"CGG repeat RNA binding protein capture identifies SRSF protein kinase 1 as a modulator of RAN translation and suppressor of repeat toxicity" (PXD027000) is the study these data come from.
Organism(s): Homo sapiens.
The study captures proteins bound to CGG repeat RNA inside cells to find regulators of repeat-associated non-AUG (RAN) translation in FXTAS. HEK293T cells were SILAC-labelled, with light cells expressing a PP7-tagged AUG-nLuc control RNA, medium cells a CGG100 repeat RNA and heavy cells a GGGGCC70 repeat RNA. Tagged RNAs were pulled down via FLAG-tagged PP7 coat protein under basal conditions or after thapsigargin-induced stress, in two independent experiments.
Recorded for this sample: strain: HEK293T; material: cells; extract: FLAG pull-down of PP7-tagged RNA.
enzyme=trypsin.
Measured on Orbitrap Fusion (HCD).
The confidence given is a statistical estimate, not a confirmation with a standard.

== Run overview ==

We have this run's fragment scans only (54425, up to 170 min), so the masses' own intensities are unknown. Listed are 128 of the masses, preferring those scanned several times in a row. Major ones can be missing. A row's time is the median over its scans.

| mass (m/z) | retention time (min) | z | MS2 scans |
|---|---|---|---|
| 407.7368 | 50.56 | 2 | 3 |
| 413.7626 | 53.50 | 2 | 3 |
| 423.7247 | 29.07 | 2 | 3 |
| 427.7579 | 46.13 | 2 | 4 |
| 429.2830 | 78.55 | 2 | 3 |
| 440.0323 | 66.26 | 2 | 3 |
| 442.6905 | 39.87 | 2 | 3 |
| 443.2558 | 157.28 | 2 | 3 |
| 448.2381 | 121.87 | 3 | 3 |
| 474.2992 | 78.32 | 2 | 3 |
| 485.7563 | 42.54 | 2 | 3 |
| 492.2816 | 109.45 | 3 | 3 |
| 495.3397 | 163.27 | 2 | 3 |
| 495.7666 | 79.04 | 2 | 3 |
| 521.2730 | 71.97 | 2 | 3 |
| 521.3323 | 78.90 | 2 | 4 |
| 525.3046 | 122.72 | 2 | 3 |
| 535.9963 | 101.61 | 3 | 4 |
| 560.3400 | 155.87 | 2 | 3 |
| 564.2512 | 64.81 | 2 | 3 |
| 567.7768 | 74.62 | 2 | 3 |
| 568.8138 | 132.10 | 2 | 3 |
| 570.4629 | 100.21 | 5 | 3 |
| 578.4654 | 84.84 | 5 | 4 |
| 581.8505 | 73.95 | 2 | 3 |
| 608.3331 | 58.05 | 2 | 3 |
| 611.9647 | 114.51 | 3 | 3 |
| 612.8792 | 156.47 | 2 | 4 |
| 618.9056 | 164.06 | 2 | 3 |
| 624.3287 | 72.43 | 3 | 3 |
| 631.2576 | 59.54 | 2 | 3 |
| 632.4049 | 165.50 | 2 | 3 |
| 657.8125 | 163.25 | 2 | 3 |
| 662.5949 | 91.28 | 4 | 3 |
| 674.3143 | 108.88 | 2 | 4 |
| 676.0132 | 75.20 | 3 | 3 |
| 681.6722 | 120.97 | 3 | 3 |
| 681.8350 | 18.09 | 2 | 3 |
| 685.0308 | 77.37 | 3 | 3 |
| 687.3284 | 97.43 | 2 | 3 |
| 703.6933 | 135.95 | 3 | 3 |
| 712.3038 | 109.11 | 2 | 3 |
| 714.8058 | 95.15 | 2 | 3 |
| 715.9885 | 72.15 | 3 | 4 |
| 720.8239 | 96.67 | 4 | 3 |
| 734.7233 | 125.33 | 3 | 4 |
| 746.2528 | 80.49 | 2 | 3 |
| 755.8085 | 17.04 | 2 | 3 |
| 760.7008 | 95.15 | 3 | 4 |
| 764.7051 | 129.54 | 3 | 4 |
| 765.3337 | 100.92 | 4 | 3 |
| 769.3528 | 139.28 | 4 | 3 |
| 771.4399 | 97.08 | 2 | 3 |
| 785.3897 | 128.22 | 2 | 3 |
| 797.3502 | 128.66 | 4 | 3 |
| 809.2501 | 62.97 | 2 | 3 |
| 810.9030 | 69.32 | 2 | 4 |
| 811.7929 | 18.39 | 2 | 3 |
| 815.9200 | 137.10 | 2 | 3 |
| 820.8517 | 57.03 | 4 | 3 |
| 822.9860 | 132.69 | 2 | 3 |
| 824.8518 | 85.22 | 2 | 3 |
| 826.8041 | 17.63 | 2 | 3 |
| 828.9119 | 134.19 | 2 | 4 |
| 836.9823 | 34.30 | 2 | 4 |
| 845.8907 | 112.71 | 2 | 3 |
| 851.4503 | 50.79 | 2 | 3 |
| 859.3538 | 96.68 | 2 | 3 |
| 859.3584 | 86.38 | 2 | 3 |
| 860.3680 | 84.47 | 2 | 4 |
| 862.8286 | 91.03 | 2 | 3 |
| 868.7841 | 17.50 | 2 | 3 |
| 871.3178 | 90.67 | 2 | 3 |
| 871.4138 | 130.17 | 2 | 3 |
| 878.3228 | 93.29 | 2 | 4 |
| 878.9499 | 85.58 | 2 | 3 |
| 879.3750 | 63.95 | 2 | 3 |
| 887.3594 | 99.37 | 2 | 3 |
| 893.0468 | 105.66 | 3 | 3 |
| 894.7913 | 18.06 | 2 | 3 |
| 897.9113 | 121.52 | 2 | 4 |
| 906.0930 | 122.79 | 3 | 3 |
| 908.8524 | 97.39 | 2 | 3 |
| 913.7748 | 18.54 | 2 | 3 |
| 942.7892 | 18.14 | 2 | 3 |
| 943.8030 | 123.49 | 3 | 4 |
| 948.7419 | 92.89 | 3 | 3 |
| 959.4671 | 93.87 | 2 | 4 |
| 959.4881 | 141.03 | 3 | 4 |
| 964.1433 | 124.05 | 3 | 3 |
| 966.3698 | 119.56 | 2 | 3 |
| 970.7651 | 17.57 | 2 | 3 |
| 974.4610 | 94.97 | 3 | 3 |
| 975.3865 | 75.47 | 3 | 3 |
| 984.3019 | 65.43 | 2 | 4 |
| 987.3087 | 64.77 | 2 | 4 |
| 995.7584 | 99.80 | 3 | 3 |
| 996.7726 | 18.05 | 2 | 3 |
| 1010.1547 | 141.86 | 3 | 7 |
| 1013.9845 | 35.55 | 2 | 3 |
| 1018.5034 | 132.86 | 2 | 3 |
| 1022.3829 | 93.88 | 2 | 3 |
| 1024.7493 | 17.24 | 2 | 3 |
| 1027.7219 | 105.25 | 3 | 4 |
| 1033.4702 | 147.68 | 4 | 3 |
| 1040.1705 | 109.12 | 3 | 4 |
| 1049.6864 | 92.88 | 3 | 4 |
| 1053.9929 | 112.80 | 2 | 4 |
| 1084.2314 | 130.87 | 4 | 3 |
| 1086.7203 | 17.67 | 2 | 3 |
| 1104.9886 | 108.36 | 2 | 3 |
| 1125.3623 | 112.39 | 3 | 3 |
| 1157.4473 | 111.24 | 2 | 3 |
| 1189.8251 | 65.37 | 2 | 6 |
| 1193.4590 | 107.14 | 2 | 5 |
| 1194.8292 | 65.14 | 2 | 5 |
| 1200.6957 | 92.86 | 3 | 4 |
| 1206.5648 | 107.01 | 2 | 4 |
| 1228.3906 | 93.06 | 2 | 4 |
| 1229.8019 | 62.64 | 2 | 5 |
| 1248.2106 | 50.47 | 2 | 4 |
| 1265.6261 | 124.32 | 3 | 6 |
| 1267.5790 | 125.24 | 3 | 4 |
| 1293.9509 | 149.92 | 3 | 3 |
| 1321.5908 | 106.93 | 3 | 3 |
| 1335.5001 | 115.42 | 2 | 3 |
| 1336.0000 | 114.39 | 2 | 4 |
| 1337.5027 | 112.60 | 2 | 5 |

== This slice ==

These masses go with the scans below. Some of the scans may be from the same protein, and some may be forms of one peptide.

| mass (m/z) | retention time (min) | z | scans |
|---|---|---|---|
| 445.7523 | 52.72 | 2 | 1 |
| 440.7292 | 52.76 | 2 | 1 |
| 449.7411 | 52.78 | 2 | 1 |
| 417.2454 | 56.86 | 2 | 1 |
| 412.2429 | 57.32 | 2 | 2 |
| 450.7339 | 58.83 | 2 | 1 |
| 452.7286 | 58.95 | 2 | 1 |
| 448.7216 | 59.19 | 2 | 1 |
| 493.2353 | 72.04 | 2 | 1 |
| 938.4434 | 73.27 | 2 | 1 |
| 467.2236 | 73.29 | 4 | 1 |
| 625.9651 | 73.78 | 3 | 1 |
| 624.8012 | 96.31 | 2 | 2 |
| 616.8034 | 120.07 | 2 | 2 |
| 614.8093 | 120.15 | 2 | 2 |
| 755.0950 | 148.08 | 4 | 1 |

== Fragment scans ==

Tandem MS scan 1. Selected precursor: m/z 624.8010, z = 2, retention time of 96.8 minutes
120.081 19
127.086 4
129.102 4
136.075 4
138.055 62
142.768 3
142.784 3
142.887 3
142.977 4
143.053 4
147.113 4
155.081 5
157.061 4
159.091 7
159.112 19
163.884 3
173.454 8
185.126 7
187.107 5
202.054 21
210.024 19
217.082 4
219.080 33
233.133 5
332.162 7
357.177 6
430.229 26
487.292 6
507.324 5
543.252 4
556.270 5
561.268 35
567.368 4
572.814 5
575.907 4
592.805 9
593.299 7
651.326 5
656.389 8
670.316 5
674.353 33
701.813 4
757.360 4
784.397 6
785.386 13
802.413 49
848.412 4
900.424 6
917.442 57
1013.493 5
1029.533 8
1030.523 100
Annotation: 185.126 -> y1 +R[+10.0083], 430.229 -> y4 +GTS, 561.268 -> y5 +M, 674.353 -> y6 +L, 802.413 -> y7 +Q, 917.442 -> y8 +D, 1030.523 -> y9 +L, 219.080 -> b2 +AM[+15.9949], 332.162 -> b3 +L, 543.252 -> y5-18, 784.397 -> y7-18, 785.386 -> y7-17, 900.424 -> y8-17, 1013.493 -> y9-17, 155.081 -> b2-64, 670.316 -> b6-18, 592.805 -> precursor-64^2, 357.177 -> LDQ internal
Peptide candidates:
#1 AM[+15.9949]LDQLMGTSR[+10.0083], very strong

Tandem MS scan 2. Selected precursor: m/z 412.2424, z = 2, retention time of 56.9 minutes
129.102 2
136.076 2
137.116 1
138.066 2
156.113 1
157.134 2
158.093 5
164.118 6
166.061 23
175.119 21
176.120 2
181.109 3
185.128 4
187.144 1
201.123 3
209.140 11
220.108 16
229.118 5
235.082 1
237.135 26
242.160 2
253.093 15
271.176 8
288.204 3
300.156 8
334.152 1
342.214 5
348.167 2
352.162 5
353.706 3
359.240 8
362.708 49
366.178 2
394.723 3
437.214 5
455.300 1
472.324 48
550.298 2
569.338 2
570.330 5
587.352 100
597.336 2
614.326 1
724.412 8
Annotation: 175.119 -> y1 +R, 288.204 -> y2 +L, 359.240 -> y3 +A, 472.324 -> y4 +L, 587.352 -> y5 +D, 724.412 -> y6 +H, 362.708 -> y6^2, 237.135 -> b2 +VH, 352.162 -> b3 +D, 158.093 -> y1-17, 271.176 -> y2-17, 342.214 -> y3-17, 455.300 -> y4-17, 569.338 -> y5-18, 570.330 -> y5-17, 353.706 -> y6-18^2, 334.152 -> b3-18, 209.140 -> a2, 157.134 -> LA-28 internal, 185.128 -> LA internal, 201.123 -> DL-28 internal, 229.118 -> DL internal, 253.093 -> HD internal, 300.156 -> DLA internal, 366.178 -> HDL internal, 437.214 -> HDLA internal, 176.120 -> y1+i
Peptide candidates:
#1 VHDLALR, very strong

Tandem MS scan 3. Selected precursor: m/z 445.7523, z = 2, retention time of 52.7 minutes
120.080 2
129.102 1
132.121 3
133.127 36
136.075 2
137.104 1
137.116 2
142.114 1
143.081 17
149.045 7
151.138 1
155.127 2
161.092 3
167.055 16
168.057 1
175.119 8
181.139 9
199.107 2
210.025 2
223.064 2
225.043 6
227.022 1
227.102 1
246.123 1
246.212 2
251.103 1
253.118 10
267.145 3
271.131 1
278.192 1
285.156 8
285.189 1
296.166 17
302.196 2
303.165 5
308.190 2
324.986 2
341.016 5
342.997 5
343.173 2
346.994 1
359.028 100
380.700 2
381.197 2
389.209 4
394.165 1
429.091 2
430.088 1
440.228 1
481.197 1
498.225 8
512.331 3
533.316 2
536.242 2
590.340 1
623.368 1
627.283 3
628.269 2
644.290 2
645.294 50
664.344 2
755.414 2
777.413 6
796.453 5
Annotation: 181.139 -> y1 +R[+6.0201], 296.166 -> y2 +D, 498.225 -> y4 +SD, 645.294 -> y5 +F, 777.413 -> y6 +K[+4.0251], 389.209 -> y6^2, 246.212 -> b2 +IK[+4.0251], 394.165 -> y3-17, 481.197 -> y4-17, 627.283 -> y5-18, 628.269 -> y5-17, 380.700 -> y6-17^2, 120.080 -> imm(F)
Peptide candidates:
#1 IK[+4.0251]FSDDR[+6.0201], very strong

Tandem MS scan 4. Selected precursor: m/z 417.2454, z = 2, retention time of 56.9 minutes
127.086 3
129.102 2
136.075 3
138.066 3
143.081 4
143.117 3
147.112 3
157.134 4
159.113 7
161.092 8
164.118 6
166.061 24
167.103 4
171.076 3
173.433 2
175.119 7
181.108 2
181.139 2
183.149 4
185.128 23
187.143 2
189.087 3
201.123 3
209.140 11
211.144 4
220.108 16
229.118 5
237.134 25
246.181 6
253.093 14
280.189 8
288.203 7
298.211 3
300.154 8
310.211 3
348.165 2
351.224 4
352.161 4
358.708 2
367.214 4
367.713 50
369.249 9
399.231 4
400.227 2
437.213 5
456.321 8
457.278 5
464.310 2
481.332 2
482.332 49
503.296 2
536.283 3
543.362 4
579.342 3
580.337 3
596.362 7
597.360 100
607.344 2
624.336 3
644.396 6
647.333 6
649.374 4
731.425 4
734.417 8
Against scan 2, this peptide measures about 10.01 Da heavier. Shared peaks include that scan's b2 and b3. Shifted by that mass: scan 2's y1 to 185.128, y2 to 298.211, y3 to 369.249, y4 to 482.332, y5 to 597.360.
Annotation: 185.128 -> y1 +R[+10.0083], 298.211 -> y2 +L, 369.249 -> y3 +A, 482.332 -> y4 +L, 597.360 -> y5 +D, 734.417 -> y6 +H, 367.713 -> y6^2, 237.134 -> b2 +VH, 352.161 -> b3 +D, 536.283 -> b5 +LA, 649.374 -> b6 +L, 579.342 -> y5-18, 580.337 -> y5-17, 358.708 -> y6-18^2, 209.140 -> a2, 201.123 -> DL-28 internal, 229.118 -> DL internal, 253.093 -> HD internal, 300.154 -> DLA internal, 437.213 -> HDLA internal
Peptide candidates:
#1 VHDLALR[+10.0083], very strong

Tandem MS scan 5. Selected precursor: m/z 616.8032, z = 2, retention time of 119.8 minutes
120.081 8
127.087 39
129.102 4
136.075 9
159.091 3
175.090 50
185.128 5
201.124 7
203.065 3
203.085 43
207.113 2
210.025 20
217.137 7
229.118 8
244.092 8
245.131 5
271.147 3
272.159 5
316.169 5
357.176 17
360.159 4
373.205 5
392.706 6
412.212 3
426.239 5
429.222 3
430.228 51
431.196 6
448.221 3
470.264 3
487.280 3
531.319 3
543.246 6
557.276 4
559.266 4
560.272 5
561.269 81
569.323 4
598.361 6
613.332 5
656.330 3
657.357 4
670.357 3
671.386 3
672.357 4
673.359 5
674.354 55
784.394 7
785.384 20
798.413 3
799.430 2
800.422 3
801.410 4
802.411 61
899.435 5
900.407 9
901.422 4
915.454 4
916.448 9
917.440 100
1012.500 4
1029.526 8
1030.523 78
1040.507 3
Compared with scan 1, this peptide measures about 16.00 Da lighter. Shared peaks include scan 1's y1, y4, y5, y6, y7, y8 and y9. Shifted by that mass: that scan's b2 to 203.085, b3 to 316.169.
Annotation: 185.128 -> y1 +R[+10.0083], 272.159 -> y2 +S, 373.205 -> y3 +T, 430.228 -> y4 +G, 561.269 -> y5 +M, 674.354 -> y6 +L, 802.411 -> y7 +Q, 917.440 -> y8 +D, 1030.523 -> y9 +L, 203.085 -> b2 +AM, 316.169 -> b3 +L, 431.196 -> b4 +D, 784.394 -> y7-18, 785.384 -> y7-17, 392.706 -> y7-18^2, 899.435 -> y8-18, 900.407 -> y8-17, 175.090 -> a2, 201.124 -> LD-28 internal, 217.137 -> ML-28 internal, 229.118 -> LD internal, 244.092 -> DQ internal, 245.131 -> ML internal, 357.176 -> LDQ internal, 360.159 -> MLD internal, 470.264 -> LDQL internal
Peptide candidates:
#1 AMLDQLMGTSR[+10.0083], very strong

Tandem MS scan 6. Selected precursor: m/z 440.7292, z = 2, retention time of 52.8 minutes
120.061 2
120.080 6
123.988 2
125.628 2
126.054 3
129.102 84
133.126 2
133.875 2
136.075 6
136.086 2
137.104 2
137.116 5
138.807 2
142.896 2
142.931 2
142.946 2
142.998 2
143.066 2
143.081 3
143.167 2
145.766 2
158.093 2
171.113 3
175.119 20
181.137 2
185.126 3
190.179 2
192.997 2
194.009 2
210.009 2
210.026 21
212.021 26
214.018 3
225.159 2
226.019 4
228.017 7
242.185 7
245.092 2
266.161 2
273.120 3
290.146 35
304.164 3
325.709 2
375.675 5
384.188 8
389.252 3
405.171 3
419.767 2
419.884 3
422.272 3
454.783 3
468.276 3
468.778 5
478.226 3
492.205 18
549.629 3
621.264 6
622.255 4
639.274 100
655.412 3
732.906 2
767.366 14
Annotation: 175.119 -> y1 +R, 290.146 -> y2 +D, 405.171 -> y3 +D, 492.205 -> y4 +S, 639.274 -> y5 +F, 767.366 -> y6 +K, 384.188 -> y6^2, 242.185 -> b2 +IK, 389.252 -> b3 +F, 158.093 -> y1-17, 273.120 -> y2-17, 621.264 -> y5-18, 622.255 -> y5-17, 375.675 -> y6-17^2, 225.159 -> b2-17, 478.226 -> KFSD internal, 120.080 -> imm(F)
Peptide candidates:
#1 IKFSDDR, very strong

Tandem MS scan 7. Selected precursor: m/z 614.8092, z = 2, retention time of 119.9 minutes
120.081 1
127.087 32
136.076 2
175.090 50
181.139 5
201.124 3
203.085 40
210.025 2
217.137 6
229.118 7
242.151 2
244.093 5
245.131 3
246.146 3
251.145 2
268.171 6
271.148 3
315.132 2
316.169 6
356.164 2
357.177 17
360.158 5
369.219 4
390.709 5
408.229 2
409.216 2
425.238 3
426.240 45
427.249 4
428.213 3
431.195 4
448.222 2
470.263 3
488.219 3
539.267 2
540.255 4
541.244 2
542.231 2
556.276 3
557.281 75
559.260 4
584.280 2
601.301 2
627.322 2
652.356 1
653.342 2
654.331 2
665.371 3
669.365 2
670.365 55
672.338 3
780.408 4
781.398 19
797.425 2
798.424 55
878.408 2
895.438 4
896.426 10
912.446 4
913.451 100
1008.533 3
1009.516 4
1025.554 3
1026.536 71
Relative to scan 5, the neutral mass is about 3.99 Da lighter. The peaks in common include that scan's b2, b3 and b4. Shifted by that mass: that scan's y1 to 181.139, y2 to 268.171, y3 to 369.219, y4 to 426.240, y5 to 557.281.
Annotation: 181.139 -> y1 +R[+6.0201], 268.171 -> y2 +S, 369.219 -> y3 +T, 426.240 -> y4 +G, 557.281 -> y5 +M, 670.365 -> y6 +L, 798.424 -> y7 +Q, 913.451 -> y8 +D, 1026.536 -> y9 +L, 203.085 -> b2 +AM, 316.169 -> b3 +L, 431.195 -> b4 +D, 559.260 -> b5 +Q, 672.338 -> b6 +L, 251.145 -> y2-17, 408.229 -> y4-18, 409.216 -> y4-17, 539.267 -> y5-18, 540.255 -> y5-17, 652.356 -> y6-18, 653.342 -> y6-17, 780.408 -> y7-18, 781.398 -> y7-17, 390.709 -> y7-18^2, 895.438 -> y8-18, 896.426 -> y8-17, 448.222 -> y8-18^2, 1008.533 -> y9-18, 1009.516 -> y9-17, 541.244 -> b5-18, 542.231 -> b5-17, 654.331 -> b6-18, 175.090 -> a2, 201.124 -> LD-28 internal, 217.137 -> ML-28 internal, 229.118 -> LD internal, 242.151 -> QL internal, 244.093 -> DQ internal, 245.131 -> ML internal, 357.177 -> LDQ internal, 360.158 -> MLD internal, 470.263 -> LDQL internal, 488.219 -> MLDQ internal
Peptide candidates:
#1 AMLDQLMGTSR[+6.0201], very strong

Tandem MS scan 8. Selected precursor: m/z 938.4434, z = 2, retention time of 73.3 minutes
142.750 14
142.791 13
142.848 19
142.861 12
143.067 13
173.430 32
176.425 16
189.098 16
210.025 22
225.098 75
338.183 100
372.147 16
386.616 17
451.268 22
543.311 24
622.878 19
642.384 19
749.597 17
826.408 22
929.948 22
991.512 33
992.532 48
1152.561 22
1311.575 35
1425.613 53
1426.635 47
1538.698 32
Annotation: 543.311 -> y5, 642.384 -> y6 +V, 991.512 -> y9 +PHD, 1311.575 -> y11 +C[+57.0215]C[+57.0215], 1425.613 -> y12 +N, 1538.698 -> y13 +L, 826.408 -> y14^2 +L, 225.098 -> b2 +SH, 338.183 -> b3 +L, 451.268 -> b4 +L, 929.948 -> precursor-17^2
Peptide candidates:
#1 SHLLNC[+57.0215]C[+57.0215]PHDVLSGTR[+10.0083], strong

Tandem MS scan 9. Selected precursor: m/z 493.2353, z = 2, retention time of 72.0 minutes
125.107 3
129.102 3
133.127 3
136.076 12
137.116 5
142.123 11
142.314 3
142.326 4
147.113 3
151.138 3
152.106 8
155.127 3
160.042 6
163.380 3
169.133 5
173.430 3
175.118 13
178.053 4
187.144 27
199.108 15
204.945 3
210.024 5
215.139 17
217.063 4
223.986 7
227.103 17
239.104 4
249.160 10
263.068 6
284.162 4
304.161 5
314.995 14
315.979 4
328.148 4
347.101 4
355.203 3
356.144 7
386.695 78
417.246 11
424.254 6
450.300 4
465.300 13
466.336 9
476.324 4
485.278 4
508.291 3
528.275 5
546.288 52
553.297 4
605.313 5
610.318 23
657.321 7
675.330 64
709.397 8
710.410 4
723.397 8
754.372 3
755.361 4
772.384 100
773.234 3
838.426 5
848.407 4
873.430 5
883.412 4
Annotation: 151.138 -> y1 +K[+4.0251], 424.254 -> y3 +C[+57.0215]L, 553.297 -> y4 +E, 610.318 -> y5 +G, 723.397 -> y6 +L, 838.426 -> y7 +D, 263.068 -> b2 +M[+15.9949]D, 133.127 -> y1-18
Peptide candidates:
#1 M[+15.9949]DLGEC[+57.0215]LK[+4.0251], strong

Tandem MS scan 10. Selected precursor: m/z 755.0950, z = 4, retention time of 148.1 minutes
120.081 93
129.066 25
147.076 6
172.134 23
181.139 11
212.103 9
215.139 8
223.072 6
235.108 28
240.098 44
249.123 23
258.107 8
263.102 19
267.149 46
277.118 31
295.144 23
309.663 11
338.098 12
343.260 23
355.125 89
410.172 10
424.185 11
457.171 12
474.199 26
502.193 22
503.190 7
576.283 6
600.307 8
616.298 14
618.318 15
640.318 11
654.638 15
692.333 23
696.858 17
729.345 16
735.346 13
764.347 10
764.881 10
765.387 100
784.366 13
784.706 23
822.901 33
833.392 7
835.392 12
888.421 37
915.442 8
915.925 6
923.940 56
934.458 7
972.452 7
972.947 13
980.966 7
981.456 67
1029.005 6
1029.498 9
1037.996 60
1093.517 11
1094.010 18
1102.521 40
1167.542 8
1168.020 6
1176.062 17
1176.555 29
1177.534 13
Annotation: 181.139 -> y1 +R[+6.0201], 343.260 -> y2 +R[+6.0201], 172.134 -> y2^2, 618.318 -> y4 +C[+57.0215]D, 309.663 -> y4^2, 576.283 -> y9^2, 640.318 -> y10^2 +Q, 696.858 -> y11^2 +L, 765.387 -> y12^2 +H, 822.901 -> y13^2 +D, 888.421 -> y14^2 +M, 923.940 -> y15^2 +A, 616.298 -> y15^3, 981.456 -> y16^2 +D, 654.638 -> y16^3, 1037.996 -> y17^2 +L, 692.333 -> y17^3, 1102.521 -> y18^2 +E, 735.346 -> y18^3, 784.366 -> y19^3 +F, 833.392 -> y20^3 +F, 258.107 -> b2 +EQ, 600.307 -> y4-18, 972.452 -> y16-18^2, 972.947 -> y16-17^2, 1093.517 -> y18-18^2, 1094.010 -> y18-17^2, 1167.542 -> y19-17^2, 240.098 -> b2-18, 355.125 -> b3-18, 502.193 -> b4-18, 235.108 -> SF internal, 249.123 -> FE-28 internal, 263.102 -> DF internal, 267.149 -> FF-28 internal, 277.118 -> FE internal, 295.144 -> FF internal, 410.172 -> DFF internal, 424.185 -> FFE internal, 120.081 -> imm(F), 784.706 -> y19^3+i
Peptide candidates:
#1 EQDFFFELDAMDHLQSFIADC[+57.0215]DR[+6.0201]R[+6.0201], very strong

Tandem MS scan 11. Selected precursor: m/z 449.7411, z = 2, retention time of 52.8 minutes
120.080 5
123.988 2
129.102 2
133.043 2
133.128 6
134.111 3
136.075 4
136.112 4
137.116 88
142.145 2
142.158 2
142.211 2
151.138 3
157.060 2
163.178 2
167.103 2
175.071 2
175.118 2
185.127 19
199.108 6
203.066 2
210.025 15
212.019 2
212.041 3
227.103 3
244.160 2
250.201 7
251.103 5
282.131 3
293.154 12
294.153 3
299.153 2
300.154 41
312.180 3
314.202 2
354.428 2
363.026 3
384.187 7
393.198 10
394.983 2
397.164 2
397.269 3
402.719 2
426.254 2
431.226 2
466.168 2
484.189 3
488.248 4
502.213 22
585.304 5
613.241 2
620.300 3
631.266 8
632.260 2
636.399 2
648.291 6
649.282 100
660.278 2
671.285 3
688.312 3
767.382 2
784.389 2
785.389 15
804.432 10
Annotation: 185.127 -> y1 +R[+10.0083], 300.154 -> y2 +D, 502.213 -> y4 +SD, 649.282 -> y5 +F, 785.389 -> y6 +K[+8.0142], 393.198 -> y6^2, 250.201 -> b2 +IK[+8.0142], 397.269 -> b3 +F, 631.266 -> y5-18, 632.260 -> y5-17, 767.382 -> y6-18, 175.071 -> SD-28 internal, 203.066 -> SD internal, 120.080 -> imm(F)
Peptide candidates:
#1 IK[+8.0142]FSDDR[+10.0083], very strong

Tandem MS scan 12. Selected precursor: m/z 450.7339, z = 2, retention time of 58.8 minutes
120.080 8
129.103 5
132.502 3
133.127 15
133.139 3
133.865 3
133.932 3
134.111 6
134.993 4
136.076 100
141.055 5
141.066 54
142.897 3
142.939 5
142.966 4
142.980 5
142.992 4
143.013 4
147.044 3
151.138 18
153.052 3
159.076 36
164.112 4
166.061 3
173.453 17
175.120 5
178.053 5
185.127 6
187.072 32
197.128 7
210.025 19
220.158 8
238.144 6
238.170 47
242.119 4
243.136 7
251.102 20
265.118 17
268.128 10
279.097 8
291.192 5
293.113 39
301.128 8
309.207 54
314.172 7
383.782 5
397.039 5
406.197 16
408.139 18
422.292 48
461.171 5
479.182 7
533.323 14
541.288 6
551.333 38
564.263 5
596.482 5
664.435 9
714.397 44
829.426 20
Annotation: 151.138 -> y1 +K[+4.0251], 238.170 -> y2 +S, 309.207 -> y3 +A, 422.292 -> y4 +I, 551.333 -> y5 +E, 714.397 -> y6 +Y, 829.426 -> y7 +D, 187.072 -> b2 +AD, 479.182 -> b4 +YE, 133.127 -> y1-18, 134.111 -> y1-17, 220.158 -> y2-18, 533.323 -> y5-18, 461.171 -> b4-18, 159.076 -> a2, 185.127 -> IA internal, 243.136 -> EI internal, 251.102 -> DY-28 internal, 265.118 -> YE-28 internal, 279.097 -> DY internal, 293.113 -> YE internal, 314.172 -> EIA internal, 406.197 -> YEI internal, 408.139 -> DYE internal, 136.076 -> imm(Y)
Peptide candidates:
#1 ADYEIASK[+4.0251], very strong

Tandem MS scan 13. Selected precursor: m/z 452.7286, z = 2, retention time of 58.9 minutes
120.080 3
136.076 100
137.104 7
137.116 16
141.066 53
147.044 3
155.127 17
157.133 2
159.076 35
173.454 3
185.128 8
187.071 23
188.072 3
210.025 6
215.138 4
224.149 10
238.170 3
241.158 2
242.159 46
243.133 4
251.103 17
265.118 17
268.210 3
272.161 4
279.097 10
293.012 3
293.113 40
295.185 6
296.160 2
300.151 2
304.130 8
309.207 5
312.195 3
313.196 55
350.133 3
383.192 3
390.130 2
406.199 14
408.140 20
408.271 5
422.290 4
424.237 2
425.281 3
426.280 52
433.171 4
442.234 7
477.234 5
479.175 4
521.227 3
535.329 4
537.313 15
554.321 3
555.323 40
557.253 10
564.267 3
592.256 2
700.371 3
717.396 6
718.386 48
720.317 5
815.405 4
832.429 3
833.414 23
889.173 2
Against scan 12, the neutral mass is about 3.99 Da heavier. The peaks in common include that scan's b2 and b4. Shifted by that mass: that scan's y1 to 155.127, y2 to 242.159, y3 to 313.196, y4 to 426.280, y5 to 555.323.
Annotation: 155.127 -> y1 +K[+8.0142], 242.159 -> y2 +S, 313.196 -> y3 +A, 426.280 -> y4 +I, 555.323 -> y5 +E, 718.386 -> y6 +Y, 833.414 -> y7 +D, 187.071 -> b2 +AD, 350.133 -> b3 +Y, 479.175 -> b4 +E, 592.256 -> b5 +I, 137.116 -> y1-18, 224.149 -> y2-18, 295.185 -> y3-18, 408.271 -> y4-18, 537.313 -> y5-18, 700.371 -> y6-18, 815.405 -> y7-18, 159.076 -> a2, 564.267 -> a5, 157.133 -> IA-28 internal, 185.128 -> IA internal, 215.138 -> EI-28 internal, 243.133 -> EI internal, 251.103 -> DY-28 internal, 265.118 -> YE-28 internal, 272.161 -> IAS internal, 279.097 -> DY internal, 293.113 -> YE internal, 390.130 -> DYE-18 internal, 406.199 -> YEI internal, 408.140 -> DYE internal, 477.234 -> YEIA internal, 521.227 -> DYEI internal, 136.076 -> imm(Y)
Peptide candidates:
#1 ADYEIASK[+8.0142], very strong

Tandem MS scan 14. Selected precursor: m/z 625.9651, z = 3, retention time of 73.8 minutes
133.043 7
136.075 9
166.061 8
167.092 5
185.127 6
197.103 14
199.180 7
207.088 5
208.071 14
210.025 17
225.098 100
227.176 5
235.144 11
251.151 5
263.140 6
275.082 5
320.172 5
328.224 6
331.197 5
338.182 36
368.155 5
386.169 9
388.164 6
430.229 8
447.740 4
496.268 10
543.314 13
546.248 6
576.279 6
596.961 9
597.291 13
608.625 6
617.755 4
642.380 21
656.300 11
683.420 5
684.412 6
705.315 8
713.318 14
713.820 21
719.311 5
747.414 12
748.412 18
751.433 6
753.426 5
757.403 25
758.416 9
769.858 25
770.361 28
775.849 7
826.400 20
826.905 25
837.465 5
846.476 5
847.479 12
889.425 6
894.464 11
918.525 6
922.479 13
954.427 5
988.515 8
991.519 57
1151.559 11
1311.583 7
Same neutral mass as scan 8, in a different charge state. Shared peaks include that scan's b2, b3, y5, y6, y9, y11 and y14^2.
Annotation: 185.127 -> y1 +R[+10.0083], 430.229 -> y4 +SGT, 543.314 -> y5 +L, 642.380 -> y6 +V, 757.403 -> y7 +D, 894.464 -> y8 +H, 447.740 -> y8^2, 991.519 -> y9 +P, 496.268 -> y9^2, 1151.559 -> y10 +C[+57.0215], 576.279 -> y10^2, 1311.583 -> y11 +C[+57.0215], 656.300 -> y11^2, 713.318 -> y12^2 +N, 769.858 -> y13^2 +L, 826.400 -> y14^2 +L, 225.098 -> b2 +SH, 338.182 -> b3 +L, 617.755 -> b10^2, 207.088 -> b2-18, 320.172 -> b3-18, 197.103 -> a2, 199.180 -> LL-28 internal, 227.176 -> LL internal, 251.151 -> HL internal, 275.082 -> NC[+57.0215] internal, 388.164 -> LNC[+57.0215] internal, 133.043 -> imm(C(cam)), 713.820 -> y12^2+i, 770.361 -> y13^2+i, 826.905 -> y14^2+i
Peptide candidates:
#1 SHLLNC[+57.0215]C[+57.0215]PHDVLSGTR[+10.0083], very strong

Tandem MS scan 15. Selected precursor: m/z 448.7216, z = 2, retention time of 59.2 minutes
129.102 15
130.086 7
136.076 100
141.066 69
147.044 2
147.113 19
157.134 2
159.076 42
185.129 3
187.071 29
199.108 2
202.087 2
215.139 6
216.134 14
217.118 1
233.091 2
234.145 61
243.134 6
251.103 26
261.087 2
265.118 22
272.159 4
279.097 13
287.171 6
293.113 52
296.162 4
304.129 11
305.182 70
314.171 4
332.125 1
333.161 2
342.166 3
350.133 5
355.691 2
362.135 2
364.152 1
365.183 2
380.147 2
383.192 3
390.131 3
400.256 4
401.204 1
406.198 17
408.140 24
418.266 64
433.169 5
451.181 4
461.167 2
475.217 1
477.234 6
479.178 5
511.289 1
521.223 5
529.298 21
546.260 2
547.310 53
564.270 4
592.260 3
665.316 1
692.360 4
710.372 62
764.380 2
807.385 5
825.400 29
Against scan 12, the neutral mass is about 4.02 Da lighter. The peaks in common include that scan's b2 and b4. Moved by the same mass: that scan's y1 to 147.113, y2 to 234.145, y3 to 305.182, y4 to 418.266, y5 to 547.310.
Annotation: 147.113 -> y1 +K, 234.145 -> y2 +S, 305.182 -> y3 +A, 418.266 -> y4 +I, 547.310 -> y5 +E, 710.372 -> y6 +Y, 355.691 -> y6^2, 825.400 -> y7 +D, 187.071 -> b2 +AD, 350.133 -> b3 +Y, 479.178 -> b4 +E, 592.260 -> b5 +I, 129.102 -> y1-18, 130.086 -> y1-17, 216.134 -> y2-18, 217.118 -> y2-17, 287.171 -> y3-18, 400.256 -> y4-18, 529.298 -> y5-18, 692.360 -> y6-18, 807.385 -> y7-18, 332.125 -> b3-18, 461.167 -> b4-18, 159.076 -> a2, 451.181 -> a4, 564.270 -> a5, 157.134 -> IA-28 internal, 185.129 -> IA internal, 215.139 -> EI-28 internal, 243.134 -> EI internal, 251.103 -> DY-28 internal, 265.118 -> YE-28 internal, 272.159 -> IAS internal, 279.097 -> DY internal, 293.113 -> YE internal, 296.162 -> EIA-18 internal, 314.171 -> EIA internal, 390.131 -> DYE-18 internal, 401.204 -> EIAS internal, 406.198 -> YEI internal, 408.140 -> DYE internal, 477.234 -> YEIA internal, 521.223 -> DYEI internal, 136.076 -> imm(Y)
Peptide candidates:
#1 ADYEIASK, very strong

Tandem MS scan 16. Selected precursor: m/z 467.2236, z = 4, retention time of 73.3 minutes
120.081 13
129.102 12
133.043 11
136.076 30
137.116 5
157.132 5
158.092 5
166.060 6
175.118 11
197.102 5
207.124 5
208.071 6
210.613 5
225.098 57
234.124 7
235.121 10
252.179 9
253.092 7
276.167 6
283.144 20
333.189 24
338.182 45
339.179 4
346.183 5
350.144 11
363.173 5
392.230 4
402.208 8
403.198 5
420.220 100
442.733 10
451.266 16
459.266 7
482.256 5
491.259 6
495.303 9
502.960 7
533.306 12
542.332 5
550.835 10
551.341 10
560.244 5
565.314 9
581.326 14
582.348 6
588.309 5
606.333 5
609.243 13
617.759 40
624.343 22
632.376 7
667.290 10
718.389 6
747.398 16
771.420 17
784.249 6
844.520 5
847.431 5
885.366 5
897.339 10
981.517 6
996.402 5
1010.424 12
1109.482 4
Relative to scan 8, the neutral mass is about 10.01 Da lighter. Recurring here: scan 8's b2, b3 and b4. Shifted by that mass: scan 8's y5 to 533.306, y6 to 632.376, y9 to 981.517.
Annotation: 175.118 -> y1 +R, 276.167 -> y2 +T, 333.189 -> y3 +G, 420.220 -> y4 +S, 210.613 -> y4^2, 533.306 -> y5 +L, 632.376 -> y6 +V, 747.398 -> y7 +D, 442.733 -> y8^2 +H, 981.517 -> y9 +P, 491.259 -> y9^2, 225.098 -> b2 +SH, 338.182 -> b3 +L, 451.266 -> b4 +L, 565.314 -> b5 +N, 363.173 -> b6^2 +C[+57.0215], 885.366 -> b7 +C[+57.0215], 560.244 -> b9^2 +PH, 617.759 -> b10^2 +D, 667.290 -> b11^2 +V, 158.092 -> y1-17, 402.208 -> y4-18, 403.198 -> y4-17, 482.256 -> y9-18^2, 609.243 -> b10-17^2, 197.102 -> a2, 207.124 -> PH-28 internal, 235.121 -> PH internal, 253.092 -> HD internal, 350.144 -> PHD internal, 133.043 -> imm(C(cam))
Peptide candidates:
#1 SHLLNC[+57.0215]C[+57.0215]PHDVLSGTR, very strong

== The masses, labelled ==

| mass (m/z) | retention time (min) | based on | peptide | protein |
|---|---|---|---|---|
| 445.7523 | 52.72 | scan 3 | IK[+4.0251]FSDDR[+6.0201] | LUC7L2 |
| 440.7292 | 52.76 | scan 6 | IKFSDDR | LUC7L2 |
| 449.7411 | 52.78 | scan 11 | IK[+8.0142]FSDDR[+10.0083] | LUC7L2 |
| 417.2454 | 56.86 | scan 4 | VHDLALR[+10.0083] | LUC7L2 |
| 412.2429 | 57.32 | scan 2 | VHDLALR | LUC7L2 |
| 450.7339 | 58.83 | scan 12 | ADYEIASK[+4.0251] | LUC7L2 (or a close relative) |
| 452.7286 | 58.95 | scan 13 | ADYEIASK[+8.0142] | LUC7L2 (or a close relative) |
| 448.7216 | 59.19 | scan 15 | ADYEIASK | LUC7L2 (or a close relative) |
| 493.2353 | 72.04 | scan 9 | M[+15.9949]DLGEC[+57.0215]LK[+4.0251] | LUC7L2 |
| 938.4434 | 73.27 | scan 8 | SHLLNC[+57.0215]C[+57.0215]PHDVLSGTR[+10.0083] | LUC7L2 |
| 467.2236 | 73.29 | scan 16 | SHLLNC[+57.0215]C[+57.0215]PHDVLSGTR | LUC7L2 |
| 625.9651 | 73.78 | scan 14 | SHLLNC[+57.0215]C[+57.0215]PHDVLSGTR[+10.0083] | LUC7L2 |
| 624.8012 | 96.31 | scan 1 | AM[+15.9949]LDQLMGTSR[+10.0083] | LUC7L2 |
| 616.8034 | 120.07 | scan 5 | AMLDQLMGTSR[+10.0083] | LUC7L2 |
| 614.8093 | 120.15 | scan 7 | AMLDQLMGTSR[+6.0201] | LUC7L2 |
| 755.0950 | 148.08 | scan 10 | EQDFFFELDAMDHLQSFIADC[+57.0215]DR[+6.0201]R[+6.0201] | LUC7L2 |

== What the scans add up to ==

- Scans 1, 2, 3, 4, 5, 6, 7, 8, 9, 10, 11, 12, 13, 14, 15 and 16: 7 peptides of Putative RNA-binding protein Luc7-like 2 (LUC7L2, Q9Y383). These scans cover residues 9-19, 28-34 and 38-100 of its 392 residues. 1 of the peptides could also come from a close relative.